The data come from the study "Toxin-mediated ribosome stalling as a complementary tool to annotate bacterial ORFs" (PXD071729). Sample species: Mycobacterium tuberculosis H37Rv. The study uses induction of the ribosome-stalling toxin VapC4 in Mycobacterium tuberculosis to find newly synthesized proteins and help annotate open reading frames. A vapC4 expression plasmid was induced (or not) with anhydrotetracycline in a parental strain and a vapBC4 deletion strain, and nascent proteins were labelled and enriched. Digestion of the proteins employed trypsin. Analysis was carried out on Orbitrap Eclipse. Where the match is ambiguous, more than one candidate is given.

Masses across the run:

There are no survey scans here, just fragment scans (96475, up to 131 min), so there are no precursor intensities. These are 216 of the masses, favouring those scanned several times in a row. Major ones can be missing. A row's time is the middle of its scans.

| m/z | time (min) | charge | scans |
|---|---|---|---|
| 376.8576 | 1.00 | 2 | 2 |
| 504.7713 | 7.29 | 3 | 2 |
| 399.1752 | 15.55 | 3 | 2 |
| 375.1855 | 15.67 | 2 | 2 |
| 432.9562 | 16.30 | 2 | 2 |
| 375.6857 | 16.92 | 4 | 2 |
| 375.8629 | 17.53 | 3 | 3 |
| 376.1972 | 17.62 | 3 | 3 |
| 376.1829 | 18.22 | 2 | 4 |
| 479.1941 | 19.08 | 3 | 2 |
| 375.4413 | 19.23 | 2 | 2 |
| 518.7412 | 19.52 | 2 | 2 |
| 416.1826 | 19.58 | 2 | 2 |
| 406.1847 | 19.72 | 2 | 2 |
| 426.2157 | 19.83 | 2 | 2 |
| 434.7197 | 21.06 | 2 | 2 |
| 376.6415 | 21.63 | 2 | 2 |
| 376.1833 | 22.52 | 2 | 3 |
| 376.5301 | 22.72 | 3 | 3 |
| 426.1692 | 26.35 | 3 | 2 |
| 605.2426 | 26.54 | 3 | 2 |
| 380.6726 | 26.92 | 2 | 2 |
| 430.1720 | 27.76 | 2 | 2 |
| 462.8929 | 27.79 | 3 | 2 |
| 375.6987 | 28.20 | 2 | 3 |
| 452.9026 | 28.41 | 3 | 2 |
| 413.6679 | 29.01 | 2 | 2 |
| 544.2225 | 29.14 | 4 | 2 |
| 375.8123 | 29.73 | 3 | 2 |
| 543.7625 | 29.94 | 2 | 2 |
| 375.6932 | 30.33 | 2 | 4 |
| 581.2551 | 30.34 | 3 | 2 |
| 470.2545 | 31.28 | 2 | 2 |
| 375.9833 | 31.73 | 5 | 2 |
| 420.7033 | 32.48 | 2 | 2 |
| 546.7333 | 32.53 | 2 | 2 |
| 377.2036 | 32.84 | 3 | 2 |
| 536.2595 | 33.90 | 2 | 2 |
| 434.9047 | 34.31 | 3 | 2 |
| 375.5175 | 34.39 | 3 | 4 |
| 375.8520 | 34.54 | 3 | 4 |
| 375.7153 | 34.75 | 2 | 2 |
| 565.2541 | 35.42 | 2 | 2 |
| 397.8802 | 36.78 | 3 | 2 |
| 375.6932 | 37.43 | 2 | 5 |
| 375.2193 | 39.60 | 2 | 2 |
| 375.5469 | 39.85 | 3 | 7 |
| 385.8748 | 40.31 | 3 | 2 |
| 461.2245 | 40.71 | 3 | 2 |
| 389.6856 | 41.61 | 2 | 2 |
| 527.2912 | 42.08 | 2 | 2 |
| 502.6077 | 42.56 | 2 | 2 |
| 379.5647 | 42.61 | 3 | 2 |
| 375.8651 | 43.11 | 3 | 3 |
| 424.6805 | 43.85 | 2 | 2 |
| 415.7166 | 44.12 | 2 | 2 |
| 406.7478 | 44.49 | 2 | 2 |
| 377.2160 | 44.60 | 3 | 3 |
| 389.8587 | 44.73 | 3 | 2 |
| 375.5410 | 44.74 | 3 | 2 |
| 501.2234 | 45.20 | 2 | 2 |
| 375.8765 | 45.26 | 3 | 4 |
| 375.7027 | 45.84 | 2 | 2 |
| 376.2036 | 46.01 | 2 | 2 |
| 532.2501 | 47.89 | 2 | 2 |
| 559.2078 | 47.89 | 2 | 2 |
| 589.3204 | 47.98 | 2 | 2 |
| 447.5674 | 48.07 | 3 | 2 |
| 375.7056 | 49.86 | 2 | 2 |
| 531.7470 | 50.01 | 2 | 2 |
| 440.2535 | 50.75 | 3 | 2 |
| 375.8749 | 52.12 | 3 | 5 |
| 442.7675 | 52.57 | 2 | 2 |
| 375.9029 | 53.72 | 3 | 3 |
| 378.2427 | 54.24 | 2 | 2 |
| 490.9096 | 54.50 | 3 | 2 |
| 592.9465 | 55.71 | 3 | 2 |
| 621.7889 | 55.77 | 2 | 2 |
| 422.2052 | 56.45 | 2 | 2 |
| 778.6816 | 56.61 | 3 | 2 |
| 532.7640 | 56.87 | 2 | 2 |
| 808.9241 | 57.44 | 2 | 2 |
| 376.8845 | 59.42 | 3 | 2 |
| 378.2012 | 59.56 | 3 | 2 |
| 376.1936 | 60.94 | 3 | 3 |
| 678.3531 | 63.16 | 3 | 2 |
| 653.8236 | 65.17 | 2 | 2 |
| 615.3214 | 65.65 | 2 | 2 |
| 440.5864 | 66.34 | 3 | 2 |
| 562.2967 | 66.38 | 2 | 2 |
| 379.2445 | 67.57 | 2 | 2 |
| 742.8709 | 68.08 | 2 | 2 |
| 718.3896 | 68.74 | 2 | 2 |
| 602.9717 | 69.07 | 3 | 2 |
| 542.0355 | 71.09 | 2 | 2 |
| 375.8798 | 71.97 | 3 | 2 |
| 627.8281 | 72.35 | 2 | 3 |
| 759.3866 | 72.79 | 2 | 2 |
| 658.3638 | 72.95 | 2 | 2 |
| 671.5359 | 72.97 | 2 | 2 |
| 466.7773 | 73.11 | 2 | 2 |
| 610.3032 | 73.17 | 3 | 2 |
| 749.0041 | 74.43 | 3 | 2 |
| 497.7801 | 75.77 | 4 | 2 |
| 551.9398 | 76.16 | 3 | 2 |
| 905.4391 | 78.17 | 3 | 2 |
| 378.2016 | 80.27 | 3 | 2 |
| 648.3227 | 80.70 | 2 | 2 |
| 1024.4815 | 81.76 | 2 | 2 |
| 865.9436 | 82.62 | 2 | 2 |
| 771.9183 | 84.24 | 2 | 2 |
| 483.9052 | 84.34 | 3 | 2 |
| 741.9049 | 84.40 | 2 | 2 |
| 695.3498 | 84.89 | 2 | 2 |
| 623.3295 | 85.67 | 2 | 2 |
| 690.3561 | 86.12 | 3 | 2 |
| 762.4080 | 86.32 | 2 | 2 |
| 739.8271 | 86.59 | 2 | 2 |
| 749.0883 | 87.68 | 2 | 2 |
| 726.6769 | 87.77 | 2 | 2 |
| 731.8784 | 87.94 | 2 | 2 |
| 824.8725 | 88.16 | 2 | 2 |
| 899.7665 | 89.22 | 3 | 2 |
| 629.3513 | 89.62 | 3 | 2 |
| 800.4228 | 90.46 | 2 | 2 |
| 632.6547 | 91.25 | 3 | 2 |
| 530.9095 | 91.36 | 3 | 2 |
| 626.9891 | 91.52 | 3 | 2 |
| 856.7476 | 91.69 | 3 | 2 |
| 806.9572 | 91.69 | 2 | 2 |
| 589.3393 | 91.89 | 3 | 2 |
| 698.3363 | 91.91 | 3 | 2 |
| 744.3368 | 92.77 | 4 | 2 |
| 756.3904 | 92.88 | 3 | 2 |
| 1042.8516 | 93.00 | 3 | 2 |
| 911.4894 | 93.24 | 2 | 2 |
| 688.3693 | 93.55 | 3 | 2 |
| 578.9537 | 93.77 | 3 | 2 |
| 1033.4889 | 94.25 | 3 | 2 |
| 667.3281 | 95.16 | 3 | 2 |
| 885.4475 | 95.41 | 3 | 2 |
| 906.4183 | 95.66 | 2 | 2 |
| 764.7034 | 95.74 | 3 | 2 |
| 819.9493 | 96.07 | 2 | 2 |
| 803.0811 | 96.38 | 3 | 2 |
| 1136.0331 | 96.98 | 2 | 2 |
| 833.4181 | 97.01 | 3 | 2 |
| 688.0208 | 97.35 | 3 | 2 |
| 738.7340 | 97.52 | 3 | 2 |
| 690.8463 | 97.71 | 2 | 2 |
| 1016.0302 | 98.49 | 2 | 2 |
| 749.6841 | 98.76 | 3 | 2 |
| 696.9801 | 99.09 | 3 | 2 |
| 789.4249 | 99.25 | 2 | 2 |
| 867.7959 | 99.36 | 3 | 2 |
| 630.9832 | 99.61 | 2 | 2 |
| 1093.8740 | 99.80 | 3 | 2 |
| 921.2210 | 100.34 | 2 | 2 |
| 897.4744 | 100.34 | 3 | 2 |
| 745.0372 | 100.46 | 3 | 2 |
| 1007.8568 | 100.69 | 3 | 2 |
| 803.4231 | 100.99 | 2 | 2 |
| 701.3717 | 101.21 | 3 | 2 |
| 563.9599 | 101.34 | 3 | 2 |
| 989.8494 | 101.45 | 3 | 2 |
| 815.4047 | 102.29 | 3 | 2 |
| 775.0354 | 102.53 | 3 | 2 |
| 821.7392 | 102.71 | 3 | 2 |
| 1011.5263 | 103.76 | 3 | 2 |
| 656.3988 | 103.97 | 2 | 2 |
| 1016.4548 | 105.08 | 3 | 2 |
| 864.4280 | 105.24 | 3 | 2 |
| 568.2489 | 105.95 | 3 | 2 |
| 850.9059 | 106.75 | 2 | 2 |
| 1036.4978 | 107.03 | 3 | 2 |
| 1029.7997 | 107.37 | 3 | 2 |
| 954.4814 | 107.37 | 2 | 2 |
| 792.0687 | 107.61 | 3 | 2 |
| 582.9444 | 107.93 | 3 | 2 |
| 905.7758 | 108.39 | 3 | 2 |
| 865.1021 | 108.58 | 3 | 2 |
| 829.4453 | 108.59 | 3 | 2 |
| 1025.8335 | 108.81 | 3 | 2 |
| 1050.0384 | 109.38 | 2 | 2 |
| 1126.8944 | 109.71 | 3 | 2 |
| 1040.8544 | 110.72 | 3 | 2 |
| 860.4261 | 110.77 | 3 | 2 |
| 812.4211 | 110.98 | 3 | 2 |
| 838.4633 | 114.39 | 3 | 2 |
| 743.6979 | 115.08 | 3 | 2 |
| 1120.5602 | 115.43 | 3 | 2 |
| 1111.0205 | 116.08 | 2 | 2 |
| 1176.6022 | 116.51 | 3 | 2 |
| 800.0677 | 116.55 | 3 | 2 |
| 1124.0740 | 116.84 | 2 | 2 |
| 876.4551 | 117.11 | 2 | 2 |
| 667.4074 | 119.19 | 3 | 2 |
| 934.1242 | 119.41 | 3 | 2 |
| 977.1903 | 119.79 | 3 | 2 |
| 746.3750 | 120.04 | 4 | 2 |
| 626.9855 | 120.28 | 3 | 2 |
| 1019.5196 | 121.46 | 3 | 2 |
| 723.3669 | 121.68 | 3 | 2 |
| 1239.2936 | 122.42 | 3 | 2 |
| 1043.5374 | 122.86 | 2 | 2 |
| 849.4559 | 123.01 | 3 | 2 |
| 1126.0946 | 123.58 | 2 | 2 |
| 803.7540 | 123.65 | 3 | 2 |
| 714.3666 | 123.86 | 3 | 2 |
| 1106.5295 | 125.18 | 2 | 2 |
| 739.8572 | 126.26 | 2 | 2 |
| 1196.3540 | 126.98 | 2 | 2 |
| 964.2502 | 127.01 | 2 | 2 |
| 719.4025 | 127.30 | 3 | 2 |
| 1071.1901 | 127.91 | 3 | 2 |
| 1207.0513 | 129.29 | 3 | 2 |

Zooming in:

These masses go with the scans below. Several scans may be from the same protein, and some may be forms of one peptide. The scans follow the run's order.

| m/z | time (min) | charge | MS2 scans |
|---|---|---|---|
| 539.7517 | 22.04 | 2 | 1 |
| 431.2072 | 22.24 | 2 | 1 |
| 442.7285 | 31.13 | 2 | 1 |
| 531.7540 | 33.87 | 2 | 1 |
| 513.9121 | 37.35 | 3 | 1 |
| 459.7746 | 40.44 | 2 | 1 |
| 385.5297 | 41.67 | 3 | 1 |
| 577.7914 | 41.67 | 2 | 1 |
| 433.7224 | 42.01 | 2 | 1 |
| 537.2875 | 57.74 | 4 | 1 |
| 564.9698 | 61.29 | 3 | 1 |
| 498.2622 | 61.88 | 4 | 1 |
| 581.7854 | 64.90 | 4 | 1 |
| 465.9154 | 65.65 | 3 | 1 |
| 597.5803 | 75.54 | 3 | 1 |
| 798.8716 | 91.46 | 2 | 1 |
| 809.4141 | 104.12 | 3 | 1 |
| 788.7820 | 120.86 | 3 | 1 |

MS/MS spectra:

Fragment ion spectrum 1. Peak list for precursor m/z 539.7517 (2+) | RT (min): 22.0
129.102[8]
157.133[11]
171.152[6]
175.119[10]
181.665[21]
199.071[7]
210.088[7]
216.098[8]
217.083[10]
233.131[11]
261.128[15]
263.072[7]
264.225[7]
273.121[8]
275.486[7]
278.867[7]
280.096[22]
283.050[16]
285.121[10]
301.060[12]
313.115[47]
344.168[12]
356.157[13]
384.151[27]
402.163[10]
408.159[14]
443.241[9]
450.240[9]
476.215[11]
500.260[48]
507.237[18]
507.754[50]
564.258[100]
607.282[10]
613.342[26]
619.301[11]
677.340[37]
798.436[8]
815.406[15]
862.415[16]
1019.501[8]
Putative IDs:
* ESGGAIGGQM[Oxidation]R (99%)
From: Valine--tRNA ligase (valS, P9WFS9)
Ions assigned: y5+ (564.26), prec-CH4SO++ (507.75), y5-CH4SO+ (500.26), b4-H2O+ (313.12), y6+ (677.34), b5-H2O+ (384.15), y6-CH4SO+ (613.34), y4+ (507.24), y9+ (862.42), b5+ (402.16), b2+ (217.08), y1+ (175.12), y4-CH4SO+ (443.24), internal SGGA (273.12), b2-H2O+ (199.07)

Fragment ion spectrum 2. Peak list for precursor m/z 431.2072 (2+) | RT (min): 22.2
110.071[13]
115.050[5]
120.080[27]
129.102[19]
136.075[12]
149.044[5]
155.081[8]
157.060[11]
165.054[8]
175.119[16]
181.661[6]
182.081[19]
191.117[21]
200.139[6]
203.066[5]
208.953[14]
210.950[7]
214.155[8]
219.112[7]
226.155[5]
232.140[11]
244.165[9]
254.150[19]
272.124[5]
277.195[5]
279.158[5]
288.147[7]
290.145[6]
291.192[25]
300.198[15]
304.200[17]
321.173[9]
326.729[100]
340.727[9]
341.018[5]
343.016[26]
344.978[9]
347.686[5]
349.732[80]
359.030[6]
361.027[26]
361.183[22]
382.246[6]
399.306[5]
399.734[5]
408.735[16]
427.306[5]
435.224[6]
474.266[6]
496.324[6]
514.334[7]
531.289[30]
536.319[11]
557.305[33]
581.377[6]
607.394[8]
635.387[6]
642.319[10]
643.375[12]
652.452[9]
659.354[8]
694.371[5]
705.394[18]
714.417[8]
Putative IDs:
* SDQGLADR (90%)
From: Valine--tRNA ligase (valS, P9WFS9)
Ions assigned: y5+ (531.29), y3+ (361.18), y1+ (175.12), y6-NH3+ (642.32), y6-H2O++ (321.17), y6+ (659.35), y2+ (290.15), y4+ (474.27), b2+ (203.07)

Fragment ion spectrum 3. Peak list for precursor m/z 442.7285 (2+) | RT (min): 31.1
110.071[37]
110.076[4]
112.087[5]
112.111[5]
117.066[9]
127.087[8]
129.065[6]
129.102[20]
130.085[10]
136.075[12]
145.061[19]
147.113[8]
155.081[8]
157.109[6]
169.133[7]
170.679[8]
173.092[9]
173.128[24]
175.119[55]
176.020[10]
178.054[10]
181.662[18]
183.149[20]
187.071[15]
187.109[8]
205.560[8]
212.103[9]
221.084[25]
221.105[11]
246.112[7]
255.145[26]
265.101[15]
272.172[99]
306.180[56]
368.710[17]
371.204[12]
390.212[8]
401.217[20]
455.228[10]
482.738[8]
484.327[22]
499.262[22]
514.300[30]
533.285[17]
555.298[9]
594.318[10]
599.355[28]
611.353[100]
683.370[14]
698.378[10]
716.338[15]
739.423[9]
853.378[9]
Putative IDs:
* SGEPIEPR (99%)
From: Valine--tRNA ligase (valS, P9WFS9)
Ions assigned: y5+ (611.35), y2+ (272.17), y5++ (306.18), y1+ (175.12), y4+ (514.30), y2-NH3+ (255.15), y3+ (401.22), b2+ (145.06), internal GE (187.07), a2+ (117.07), a3+ (246.11), y1-H2O+ (157.11), imm(R-NH3) (112.09)

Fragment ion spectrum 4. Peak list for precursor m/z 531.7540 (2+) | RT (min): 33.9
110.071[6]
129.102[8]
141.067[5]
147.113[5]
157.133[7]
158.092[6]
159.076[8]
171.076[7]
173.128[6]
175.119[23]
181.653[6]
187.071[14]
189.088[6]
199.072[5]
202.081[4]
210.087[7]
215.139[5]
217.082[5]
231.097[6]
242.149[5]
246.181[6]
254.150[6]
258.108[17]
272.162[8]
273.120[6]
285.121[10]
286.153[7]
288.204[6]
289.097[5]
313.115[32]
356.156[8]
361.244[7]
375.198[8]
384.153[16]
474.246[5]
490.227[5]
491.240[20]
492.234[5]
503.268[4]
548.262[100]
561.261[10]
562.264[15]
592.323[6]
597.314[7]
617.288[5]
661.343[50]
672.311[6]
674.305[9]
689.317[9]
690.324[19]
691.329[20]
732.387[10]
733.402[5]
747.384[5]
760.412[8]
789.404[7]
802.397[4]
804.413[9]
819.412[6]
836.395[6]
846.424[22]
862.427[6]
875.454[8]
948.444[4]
Relative to scan 1, the neutral mass is about 16.00 Da lighter. The peaks in common include that scan's b2+ and y1+. Moved by the same mass: scan 1's y4+ to 491.24, y5+ to 548.26, y6+ to 661.34, y9+ to 846.42.
Putative IDs:
* ESGGAIGGQMR (99%)
From: Valine--tRNA ligase (valS, P9WFS9)
Ions assigned: y5+ (548.26), y6+ (661.34), b4-H2O+ (313.12), y1+ (175.12), y9+ (846.42), y4+ (491.24), b5-H2O+ (384.15), y7+ (732.39), y8+ (789.40), y1-NH3+ (158.09), internal SGGA (273.12), a2+ (189.09), internal GAI (242.15), b2+ (217.08), b2-H2O+ (199.07), internal SGG (202.08)
Likely interfering peptide: ADALQADAER (2+), giving b2+ (187.07), b3+ (258.11), y3+ (375.20), y4+ (490.23), y5+ (561.26), y6+ (689.32)

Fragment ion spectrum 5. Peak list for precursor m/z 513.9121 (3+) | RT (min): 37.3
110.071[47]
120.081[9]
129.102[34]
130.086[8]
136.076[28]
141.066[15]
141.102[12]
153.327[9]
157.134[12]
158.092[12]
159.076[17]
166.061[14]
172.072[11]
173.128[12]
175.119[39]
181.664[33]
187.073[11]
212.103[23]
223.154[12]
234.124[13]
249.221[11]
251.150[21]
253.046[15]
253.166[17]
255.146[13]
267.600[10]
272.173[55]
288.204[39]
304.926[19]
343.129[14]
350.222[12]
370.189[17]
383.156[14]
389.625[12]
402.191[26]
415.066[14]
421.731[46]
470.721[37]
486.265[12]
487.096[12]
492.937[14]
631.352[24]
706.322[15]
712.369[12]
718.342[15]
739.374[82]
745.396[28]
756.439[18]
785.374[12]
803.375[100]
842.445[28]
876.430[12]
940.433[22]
Putative IDs:
* NGDTVIHPASM[Oxidation]EPR (90%)
From: Valine--tRNA ligase (valS, P9WFS9)
Ions assigned: y7+ (803.38), y2+ (272.17), imm(H) (110.07), y1+ (175.12), y8++ (470.72), y7++ (402.19), y8+ (940.43), y7-CH4SO++ (370.19), y6+ (706.32), y2-NH3+ (255.15), internal VIH (350.22), y8-CH4SO+ (876.43), y1-NH3+ (158.09), b2+ (172.07)
Likely interfering peptide: IAPNTGNAIR (2+), giving y2+ (288.20), y6+ (631.35), b8+ (739.37), y7+ (745.40), y8+ (842.45)

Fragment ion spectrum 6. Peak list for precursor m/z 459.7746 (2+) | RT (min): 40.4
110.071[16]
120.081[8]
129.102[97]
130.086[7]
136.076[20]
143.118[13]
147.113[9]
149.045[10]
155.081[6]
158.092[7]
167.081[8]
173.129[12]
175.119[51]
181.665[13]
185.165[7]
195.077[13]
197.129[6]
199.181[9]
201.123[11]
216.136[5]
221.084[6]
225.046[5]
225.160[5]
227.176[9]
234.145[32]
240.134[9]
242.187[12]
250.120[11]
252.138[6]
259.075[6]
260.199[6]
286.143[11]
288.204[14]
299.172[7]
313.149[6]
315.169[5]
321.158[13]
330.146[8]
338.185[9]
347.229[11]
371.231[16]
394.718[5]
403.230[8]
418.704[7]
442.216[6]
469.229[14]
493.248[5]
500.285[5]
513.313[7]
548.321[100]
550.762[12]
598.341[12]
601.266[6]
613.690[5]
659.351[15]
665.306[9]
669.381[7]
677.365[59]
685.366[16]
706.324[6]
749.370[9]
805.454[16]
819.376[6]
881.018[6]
Putative IDs:
* LKEPLYR (99%)
From: (2Z,6E)-farnesyl diphosphate synthase (Rv1086, P9WFF5)
Ions assigned: y4+ (548.32), y5+ (677.37), y1+ (175.12), imm(Y) (136.08), y6+ (805.45), b3+ (371.23), y5-H2O+ (659.35), y2-NH3+ (321.16), b2+ (242.19), y2+ (338.19), y6++ (403.23), y1-NH3+ (158.09), y6-NH3++ (394.72), b2-NH3+ (225.16)

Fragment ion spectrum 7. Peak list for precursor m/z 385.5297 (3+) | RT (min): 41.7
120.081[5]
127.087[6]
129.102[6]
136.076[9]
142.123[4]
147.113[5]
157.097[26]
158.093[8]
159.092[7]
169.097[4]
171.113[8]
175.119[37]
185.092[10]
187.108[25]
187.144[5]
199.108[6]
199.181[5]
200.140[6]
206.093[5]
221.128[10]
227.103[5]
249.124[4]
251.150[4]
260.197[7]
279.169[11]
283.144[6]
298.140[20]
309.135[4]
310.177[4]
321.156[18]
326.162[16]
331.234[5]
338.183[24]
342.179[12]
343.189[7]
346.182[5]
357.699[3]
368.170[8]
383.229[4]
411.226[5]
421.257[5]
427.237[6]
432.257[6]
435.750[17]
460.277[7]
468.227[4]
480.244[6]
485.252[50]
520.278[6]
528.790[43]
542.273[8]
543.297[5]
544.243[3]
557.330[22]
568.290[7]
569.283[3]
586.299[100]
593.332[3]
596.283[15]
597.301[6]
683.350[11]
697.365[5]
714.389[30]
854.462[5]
Putative IDs:
* HIAVLC[Carbamidomethyl]DGNR (90%)
From: (2Z,6E)-farnesyl diphosphate synthase (Rv1086, P9WFF5)
Ions assigned: y1+ (175.12), y1-NH3+ (158.09), y3+ (346.18), b4+ (421.26), b2+ (251.15)

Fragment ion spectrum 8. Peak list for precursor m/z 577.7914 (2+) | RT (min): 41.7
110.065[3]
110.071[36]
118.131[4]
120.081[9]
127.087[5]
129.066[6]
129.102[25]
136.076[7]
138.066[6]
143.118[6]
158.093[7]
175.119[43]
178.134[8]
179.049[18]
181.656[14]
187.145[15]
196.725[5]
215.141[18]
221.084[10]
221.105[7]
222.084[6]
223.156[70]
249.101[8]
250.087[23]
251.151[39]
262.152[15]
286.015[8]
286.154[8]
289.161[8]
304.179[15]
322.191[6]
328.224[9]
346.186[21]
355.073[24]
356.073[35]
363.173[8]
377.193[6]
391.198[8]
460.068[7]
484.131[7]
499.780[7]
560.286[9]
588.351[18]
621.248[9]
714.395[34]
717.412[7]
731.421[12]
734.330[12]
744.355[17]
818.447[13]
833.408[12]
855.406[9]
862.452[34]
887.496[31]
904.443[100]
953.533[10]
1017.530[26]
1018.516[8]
Same neutral mass as scan 7, at another charge and at about the same time. Recurring here: scan 7's b2+, y1+ and y3+.
Putative IDs:
* HIAVLC[Carbamidomethyl]DGNR (99%)
From: (2Z,6E)-farnesyl diphosphate synthase (Rv1086, P9WFF5)
Ions assigned: y8+ (904.44), a2+ (223.16), y1+ (175.12), b2+ (251.15), imm(H) (110.07), y9+ (1017.53), y3+ (346.19), b3-H2O+ (304.18), y7+ (833.41), y6+ (734.33), y5+ (621.25), y2+ (289.16), y1-NH3+ (158.09), b3+ (322.19)

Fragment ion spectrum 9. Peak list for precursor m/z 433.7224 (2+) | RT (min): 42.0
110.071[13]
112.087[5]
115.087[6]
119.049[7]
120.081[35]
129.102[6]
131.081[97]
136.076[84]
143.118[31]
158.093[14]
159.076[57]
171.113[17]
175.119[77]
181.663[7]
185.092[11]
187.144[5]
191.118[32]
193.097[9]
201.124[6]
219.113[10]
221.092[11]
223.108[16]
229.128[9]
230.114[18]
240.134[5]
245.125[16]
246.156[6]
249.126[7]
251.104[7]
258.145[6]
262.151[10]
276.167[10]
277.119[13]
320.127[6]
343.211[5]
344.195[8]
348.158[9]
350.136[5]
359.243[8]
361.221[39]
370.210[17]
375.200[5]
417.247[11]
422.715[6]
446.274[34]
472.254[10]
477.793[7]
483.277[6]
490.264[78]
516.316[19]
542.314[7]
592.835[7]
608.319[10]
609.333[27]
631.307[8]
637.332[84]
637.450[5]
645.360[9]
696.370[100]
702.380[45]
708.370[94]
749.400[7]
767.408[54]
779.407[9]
Putative IDs:
* SAAFEVSR (99%)
From: Conserved protein (Rv2956, I6Y242)
Ions assigned: a2+ (131.08), y6+ (708.37), y5+ (637.33), y4+ (490.26), y1+ (175.12), b2+ (159.08), y3+ (361.22), imm(F) (120.08), internal AF-CO (191.12), b3+ (230.11), y2-NH3+ (245.13), y1-NH3+ (158.09), internal FE (277.12), y4-H2O+ (472.25), y2+ (262.15), internal AF (219.11), y7+ (779.41), internal AFE (348.16), y3-NH3+ (344.20), internal FE-CO (249.13), imm(R-NH3) (112.09), y3-H2O+ (343.21)
Likely interfering peptide: VASYSLAR (2+), giving b2+ (171.11), y2+ (246.16), b3+ (258.15), y3+ (359.24), y4+ (446.27), y5+ (609.33), y6+ (696.37), y7+ (767.41)

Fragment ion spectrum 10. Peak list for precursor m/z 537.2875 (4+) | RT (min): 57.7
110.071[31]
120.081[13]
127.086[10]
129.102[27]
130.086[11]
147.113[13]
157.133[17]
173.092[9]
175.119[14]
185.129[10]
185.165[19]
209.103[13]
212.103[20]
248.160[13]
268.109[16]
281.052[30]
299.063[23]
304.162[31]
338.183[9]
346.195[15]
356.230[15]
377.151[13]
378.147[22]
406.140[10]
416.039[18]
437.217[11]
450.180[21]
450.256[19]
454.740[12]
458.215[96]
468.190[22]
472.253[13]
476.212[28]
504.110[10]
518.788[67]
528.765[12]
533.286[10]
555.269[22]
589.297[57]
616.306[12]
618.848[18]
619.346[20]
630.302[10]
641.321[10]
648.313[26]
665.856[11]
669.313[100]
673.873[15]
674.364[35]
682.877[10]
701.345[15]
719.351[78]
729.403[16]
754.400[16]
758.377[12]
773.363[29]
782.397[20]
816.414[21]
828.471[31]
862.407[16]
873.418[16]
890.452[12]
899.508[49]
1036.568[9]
Putative IDs:
* RWDPNIQTVHAVTRPGGNK (99%)
From: Large ribosomal subunit protein bL28C (rpmB3, P0DV54)
Ions assigned: b5+ (669.31), b3+ (458.22), y10++ (518.79), y9+ (899.51), y13-NH3++ (674.36), y8+ (828.47), imm(H) (110.07), y1-H2O+ (129.10), b4+ (555.27), b6+ (782.40), internal PN (212.10), y12++ isotope (619.35), y9++ (450.26), y12++ (618.85), y7+ (729.40), a6+ (754.40), y10+++ (346.20), y13-H2O++ (673.87), y5+ (472.25), internal HA (209.10), y1+ (147.11), y1-NH3+ (130.09), a5+ (641.32), y13++ (682.88), y10+ (1036.57), internal TVH (338.18)

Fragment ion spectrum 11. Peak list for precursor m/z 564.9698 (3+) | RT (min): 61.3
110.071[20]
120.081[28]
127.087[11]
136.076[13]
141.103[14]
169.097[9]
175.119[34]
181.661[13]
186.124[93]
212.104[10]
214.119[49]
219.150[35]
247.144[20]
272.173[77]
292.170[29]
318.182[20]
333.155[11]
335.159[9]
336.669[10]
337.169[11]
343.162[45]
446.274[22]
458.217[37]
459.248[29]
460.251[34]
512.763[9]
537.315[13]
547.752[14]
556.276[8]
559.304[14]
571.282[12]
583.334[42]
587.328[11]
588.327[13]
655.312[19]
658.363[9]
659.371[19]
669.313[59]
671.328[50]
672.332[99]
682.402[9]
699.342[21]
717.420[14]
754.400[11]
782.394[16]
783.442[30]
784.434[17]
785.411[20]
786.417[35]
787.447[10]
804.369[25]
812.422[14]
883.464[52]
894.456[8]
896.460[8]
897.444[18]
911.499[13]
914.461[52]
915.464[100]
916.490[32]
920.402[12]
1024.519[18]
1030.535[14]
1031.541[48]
Against scan 10, the neutral mass is about 453.23 Da lighter. Shared peaks include that scan's b3+, b5+ and b6+. Shifted by that mass, divided by the ion's charge: that scan's y9+ to 446.27 (y4+ here), y10+ to 583.33 (y5+ here), y10++ to 292.17 (y5++ here).
Putative IDs:
* RWDPNIQTVHAVTR (99%)
From: Large ribosomal subunit protein bL28C (rpmB3, P0DV54)
Ions assigned: b5+ (669.31), y5+ (583.33), b3+ (458.22), y1+ (175.12), y7+ (783.44), y5++ (292.17), y4+ (446.27), imm(H) (110.07), b6+ (782.39), y8+ (911.50), a6+ (754.40), y6+ (682.40), b5++ (335.16)

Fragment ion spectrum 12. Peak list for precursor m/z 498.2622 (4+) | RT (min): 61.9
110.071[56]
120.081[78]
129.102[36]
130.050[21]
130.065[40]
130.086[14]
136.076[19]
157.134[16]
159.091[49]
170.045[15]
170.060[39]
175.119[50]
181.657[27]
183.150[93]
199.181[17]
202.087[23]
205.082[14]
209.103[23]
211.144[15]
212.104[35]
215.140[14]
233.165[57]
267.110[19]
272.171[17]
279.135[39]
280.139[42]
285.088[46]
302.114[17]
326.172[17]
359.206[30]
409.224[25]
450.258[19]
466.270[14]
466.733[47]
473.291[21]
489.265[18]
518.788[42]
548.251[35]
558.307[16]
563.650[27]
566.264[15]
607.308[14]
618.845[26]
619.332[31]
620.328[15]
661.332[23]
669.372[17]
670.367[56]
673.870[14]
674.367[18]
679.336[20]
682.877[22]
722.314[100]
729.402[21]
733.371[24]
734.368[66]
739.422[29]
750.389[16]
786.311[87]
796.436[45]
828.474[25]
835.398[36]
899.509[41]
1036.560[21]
Compared with scan 10, the neutral mass is about 156.10 Da lighter. Recurring here: that scan's y7+, y8+, y9+, y9++, y10+, y10++, y12++ and y13++. Moved by the same mass: scan 10's b3+ to 302.11 (b2+ here).
Putative IDs:
* WDPNIQTVHAVTRPGGNK (99%)
From: Large ribosomal subunit protein bL28C (rpmB3, P0DV54)
Ions assigned: imm(H) (110.07), imm(W) (159.09), y15++ (796.44), y10++ (518.79), y9+ (899.51), y1-H2O+ (129.10), internal PGG (212.10), y14++ (739.42), y16+++ (563.65), y12++ (618.85), y8+ (828.47), internal TVHA (409.22), y13++ (682.88), y10+ (1036.56), y7+ (729.40), y9++ (450.26), y13-NH3++ (674.37), b2+ (302.11), y13-H2O++ (673.87), y1-NH3+ (130.09)

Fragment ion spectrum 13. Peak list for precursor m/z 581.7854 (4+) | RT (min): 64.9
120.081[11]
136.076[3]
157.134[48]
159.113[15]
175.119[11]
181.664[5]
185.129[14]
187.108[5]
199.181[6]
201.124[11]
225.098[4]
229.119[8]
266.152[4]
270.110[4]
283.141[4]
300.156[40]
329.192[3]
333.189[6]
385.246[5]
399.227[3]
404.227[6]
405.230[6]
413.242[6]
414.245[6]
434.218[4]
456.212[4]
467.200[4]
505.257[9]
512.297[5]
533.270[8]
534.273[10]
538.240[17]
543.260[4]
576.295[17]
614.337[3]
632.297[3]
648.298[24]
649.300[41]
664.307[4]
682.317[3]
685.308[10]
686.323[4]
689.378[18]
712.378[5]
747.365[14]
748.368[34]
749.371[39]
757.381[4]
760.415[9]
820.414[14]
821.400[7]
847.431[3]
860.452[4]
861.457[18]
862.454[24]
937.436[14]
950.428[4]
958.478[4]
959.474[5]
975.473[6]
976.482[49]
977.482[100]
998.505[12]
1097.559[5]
Putative IDs:
* SHQNAFPPANYVGTQEASIHR (99%)
From: Conserved protein (Rv2956, I6Y242)
Ions assigned: y18-H2O++ (977.48), b5+ (538.24), y15++ (820.41), y9+ (998.51), imm(F) (120.08), y1+ (175.12), b6+ (685.31), y4+ (512.30), y6+ (712.38), internal PPA (266.15), b4+ (467.20), b18++ (950.43), b2+ (225.10), internal PAN (283.14), internal PPANY (543.26), imm(Y) (136.08)
Likely interfering peptide: AIDLVDEAASR (2+), giving b2+ (185.13), b3+ (300.16), y3+ (333.19), y4+ (404.23), b4+ (413.24), y5+ (533.27), y6+ (648.30), y7+ (747.37), y8+ (860.45), y9+ (975.47)

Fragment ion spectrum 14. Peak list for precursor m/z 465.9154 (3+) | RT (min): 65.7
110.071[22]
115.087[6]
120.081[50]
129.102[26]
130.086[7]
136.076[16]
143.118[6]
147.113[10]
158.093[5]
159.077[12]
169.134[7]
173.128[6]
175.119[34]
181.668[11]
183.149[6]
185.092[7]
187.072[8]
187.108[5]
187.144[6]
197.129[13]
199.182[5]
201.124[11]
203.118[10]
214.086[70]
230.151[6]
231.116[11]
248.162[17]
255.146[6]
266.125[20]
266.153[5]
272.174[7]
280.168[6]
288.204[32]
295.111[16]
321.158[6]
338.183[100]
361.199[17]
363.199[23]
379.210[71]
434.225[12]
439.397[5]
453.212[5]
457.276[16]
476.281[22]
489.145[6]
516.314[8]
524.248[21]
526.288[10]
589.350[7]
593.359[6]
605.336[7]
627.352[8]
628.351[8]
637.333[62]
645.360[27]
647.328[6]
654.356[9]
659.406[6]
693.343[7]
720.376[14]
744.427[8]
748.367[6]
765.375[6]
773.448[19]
Putative IDs:
* HQLPM[Oxidation]PSILDTK (99%)
From: Valine--tRNA ligase (valS, P9WFS9)
Ions assigned: b3+ (379.21), y1-H2O+ (129.10), y4+ (476.28), imm(H) (110.07), b2+ (266.13), y7+ (773.45), b3-H2O+ (361.20), y2+ (248.16), y1+ (147.11), internal PSILD (526.29), y1-NH3+ (130.09), y5+ (589.35), y2-H2O+ (230.15)

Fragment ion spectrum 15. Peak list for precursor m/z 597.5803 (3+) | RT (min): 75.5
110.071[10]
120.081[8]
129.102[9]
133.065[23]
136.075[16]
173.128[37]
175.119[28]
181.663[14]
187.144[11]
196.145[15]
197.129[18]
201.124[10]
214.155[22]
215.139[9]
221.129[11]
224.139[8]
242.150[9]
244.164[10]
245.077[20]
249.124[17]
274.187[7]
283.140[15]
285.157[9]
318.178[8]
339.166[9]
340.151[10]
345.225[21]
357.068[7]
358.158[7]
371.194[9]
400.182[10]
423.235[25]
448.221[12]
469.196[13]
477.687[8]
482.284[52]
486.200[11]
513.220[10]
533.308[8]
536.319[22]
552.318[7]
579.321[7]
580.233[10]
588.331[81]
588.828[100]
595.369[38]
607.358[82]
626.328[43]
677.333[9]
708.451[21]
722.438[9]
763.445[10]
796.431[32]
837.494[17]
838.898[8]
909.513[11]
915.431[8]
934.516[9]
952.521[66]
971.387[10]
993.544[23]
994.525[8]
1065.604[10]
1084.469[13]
Putative IDs: none found
A peptide near this m/z would explain some peaks: LPSEHEYGNGVAIFTR (3+), giving y1+ (175.12), y3+ (423.24), y4+ (536.32), y5+ (607.36), y7+ (763.45), y9+ (934.52), b10+ (1084.47)

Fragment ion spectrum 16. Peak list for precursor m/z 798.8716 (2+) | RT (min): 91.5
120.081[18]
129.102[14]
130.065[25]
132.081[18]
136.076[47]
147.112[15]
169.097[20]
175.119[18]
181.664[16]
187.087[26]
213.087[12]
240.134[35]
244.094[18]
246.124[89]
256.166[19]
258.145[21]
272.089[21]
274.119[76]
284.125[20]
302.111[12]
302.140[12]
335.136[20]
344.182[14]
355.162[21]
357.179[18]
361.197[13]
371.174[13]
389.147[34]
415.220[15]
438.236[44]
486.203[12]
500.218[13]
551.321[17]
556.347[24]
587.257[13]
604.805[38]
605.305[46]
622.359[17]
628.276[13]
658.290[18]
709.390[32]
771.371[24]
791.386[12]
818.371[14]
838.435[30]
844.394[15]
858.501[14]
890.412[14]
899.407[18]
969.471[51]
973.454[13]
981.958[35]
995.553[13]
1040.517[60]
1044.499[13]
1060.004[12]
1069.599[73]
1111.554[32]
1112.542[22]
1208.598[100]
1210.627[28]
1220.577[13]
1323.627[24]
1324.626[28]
Putative IDs:
* SWDPAAMESAIYQK (99%)
From: Valine--tRNA ligase (valS, P9WFS9)
Ions assigned: y11+ (1208.60), a2+ (246.12), b2+ (274.12), y9+ (1040.52), y8+ (969.47), imm(Y) (136.08), y11++ isotope (605.31), y3+ (438.24), y11++ (604.81), internal PAA (240.13), b3+ (389.15), y10+ (1111.55), y6+ (709.39), y7+ (838.44), y12+ isotope (1324.63), y12+ (1323.63), y2-NH3+ (258.15), internal DPAA (355.16), internal DPA (284.13), internal PA (169.10), y4+ (551.32), y5+ (622.36), y1+ (147.11), y1-H2O+ (129.10), internal PAAME (500.22), b6+ (628.28), internal PAAM (371.17), internal DP (213.09), b4+ (486.20)

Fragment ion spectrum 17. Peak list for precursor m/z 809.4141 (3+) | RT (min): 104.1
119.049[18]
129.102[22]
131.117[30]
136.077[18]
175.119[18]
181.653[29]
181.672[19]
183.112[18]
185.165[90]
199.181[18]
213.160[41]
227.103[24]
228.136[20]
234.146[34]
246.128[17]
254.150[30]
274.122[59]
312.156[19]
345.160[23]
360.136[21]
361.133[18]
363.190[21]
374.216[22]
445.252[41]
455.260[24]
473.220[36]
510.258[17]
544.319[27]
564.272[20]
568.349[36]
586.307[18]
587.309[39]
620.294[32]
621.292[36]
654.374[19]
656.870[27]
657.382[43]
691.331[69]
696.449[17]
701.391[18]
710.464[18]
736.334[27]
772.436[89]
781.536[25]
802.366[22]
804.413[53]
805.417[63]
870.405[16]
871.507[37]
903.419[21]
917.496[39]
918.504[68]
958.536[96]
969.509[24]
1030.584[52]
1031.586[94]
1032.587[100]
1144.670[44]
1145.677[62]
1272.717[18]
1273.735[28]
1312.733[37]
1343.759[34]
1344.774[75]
Putative IDs:
* ESLVSADWPEPSGISVDLVAAQR (90%)
From: Valine--tRNA ligase (valS, P9WFS9)
Ions assigned: y9+ (958.54), y7+ (772.44), y4+ (445.25), b6+ (587.31), y13+ (1312.73), y8+ (871.51), y13++ (656.87), y5+ (544.32), y3+ (374.22), b3-H2O+ (312.16), y1+ (175.12), b8-H2O+ (870.41)
Likely interfering peptide: LC[Carbamidomethyl]AQILLLAAEDASK (2+), giving y2+ (234.15), b2+ (274.12), b3+ (345.16), b4+ (473.22), b5+ (586.31), y6+ (620.29), y7+ (691.33), y8+ (804.41), y9+ (917.50), y10+ (1030.58)

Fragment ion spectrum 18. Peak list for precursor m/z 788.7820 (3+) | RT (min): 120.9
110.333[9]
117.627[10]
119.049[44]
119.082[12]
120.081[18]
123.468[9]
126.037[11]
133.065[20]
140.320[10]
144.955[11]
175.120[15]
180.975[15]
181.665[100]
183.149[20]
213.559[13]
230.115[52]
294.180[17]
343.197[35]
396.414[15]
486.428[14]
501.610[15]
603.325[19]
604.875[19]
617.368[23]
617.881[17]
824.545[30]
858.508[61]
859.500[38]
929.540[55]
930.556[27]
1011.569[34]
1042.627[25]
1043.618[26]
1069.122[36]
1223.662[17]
Putative IDs:
* TQLAQGLTHTTAVLAAGLDTLLR (90%)
From: Valine--tRNA ligase (valS, P9WFS9)
Ions assigned: y8+ (858.51), y9+ (929.54), b2+ (230.12), b3+ (343.20), y20++ (1011.57), y10+ (1042.63), y5+ (617.37), b12-H2O++ (603.33), b12+ (1223.66), y1+ (175.12)

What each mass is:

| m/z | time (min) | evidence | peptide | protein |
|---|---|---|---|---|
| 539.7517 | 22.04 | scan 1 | ESGGAIGGQM[Oxidation]R | valS |
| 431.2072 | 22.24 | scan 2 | SDQGLADR | valS |
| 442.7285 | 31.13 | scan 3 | SGEPIEPR | valS |
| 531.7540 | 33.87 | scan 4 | ESGGAIGGQMR | valS |
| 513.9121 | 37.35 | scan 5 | NGDTVIHPASM[Oxidation]EPR | valS |
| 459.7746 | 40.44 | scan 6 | LKEPLYR | Rv1086 |
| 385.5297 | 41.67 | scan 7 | HIAVLC[Carbamidomethyl]DGNR | Rv1086 |
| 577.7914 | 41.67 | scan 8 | HIAVLC[Carbamidomethyl]DGNR | Rv1086 |
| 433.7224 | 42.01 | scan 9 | SAAFEVSR | Conserved protein (I6Y242) |
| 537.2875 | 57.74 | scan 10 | RWDPNIQTVHAVTRPGGNK | rpmB3 |
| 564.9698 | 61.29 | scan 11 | RWDPNIQTVHAVTR | rpmB3 |
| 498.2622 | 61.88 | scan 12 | WDPNIQTVHAVTRPGGNK | rpmB3 |
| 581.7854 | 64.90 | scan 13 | SHQNAFPPANYVGTQEASIHR | Conserved protein (I6Y242) |
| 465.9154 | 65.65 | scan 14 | HQLPM[Oxidation]PSILDTK | valS |
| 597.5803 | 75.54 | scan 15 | not assigned | - |
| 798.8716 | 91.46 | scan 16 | SWDPAAMESAIYQK | valS |
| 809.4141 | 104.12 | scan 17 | ESLVSADWPEPSGISVDLVAAQR | valS |
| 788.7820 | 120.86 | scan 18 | TQLAQGLTHTTAVLAAGLDTLLR | valS |

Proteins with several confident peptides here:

- Scans 1, 2, 3, 4, 5, 14, 16, 17 and 18: 8 peptides of Valine--tRNA ligase (valS, P9WFS9). These scans cover residues 15-28, 130-140, 298-309, 358-365, 387-400, 669-691, 712-734 and 750-757 of its 886 residues.
- Scans 6, 7 and 8: 2 peptides of (2Z,6E)-farnesyl diphosphate synthase (Rv1086, P9WFF5). These scans cover residues 8-14 and 34-43 of its 262 residues.
- Scans 9 and 13: 2 peptides of Conserved protein (Rv2956, I6Y242). These scans cover residues 13-20 and 123-143 of its 243 residues.
- Scans 10, 11 and 12: 3 peptides of Large ribosomal subunit protein bL28C (rpmB3, P0DV54). These scans cover residues 28-46 of its 64 residues.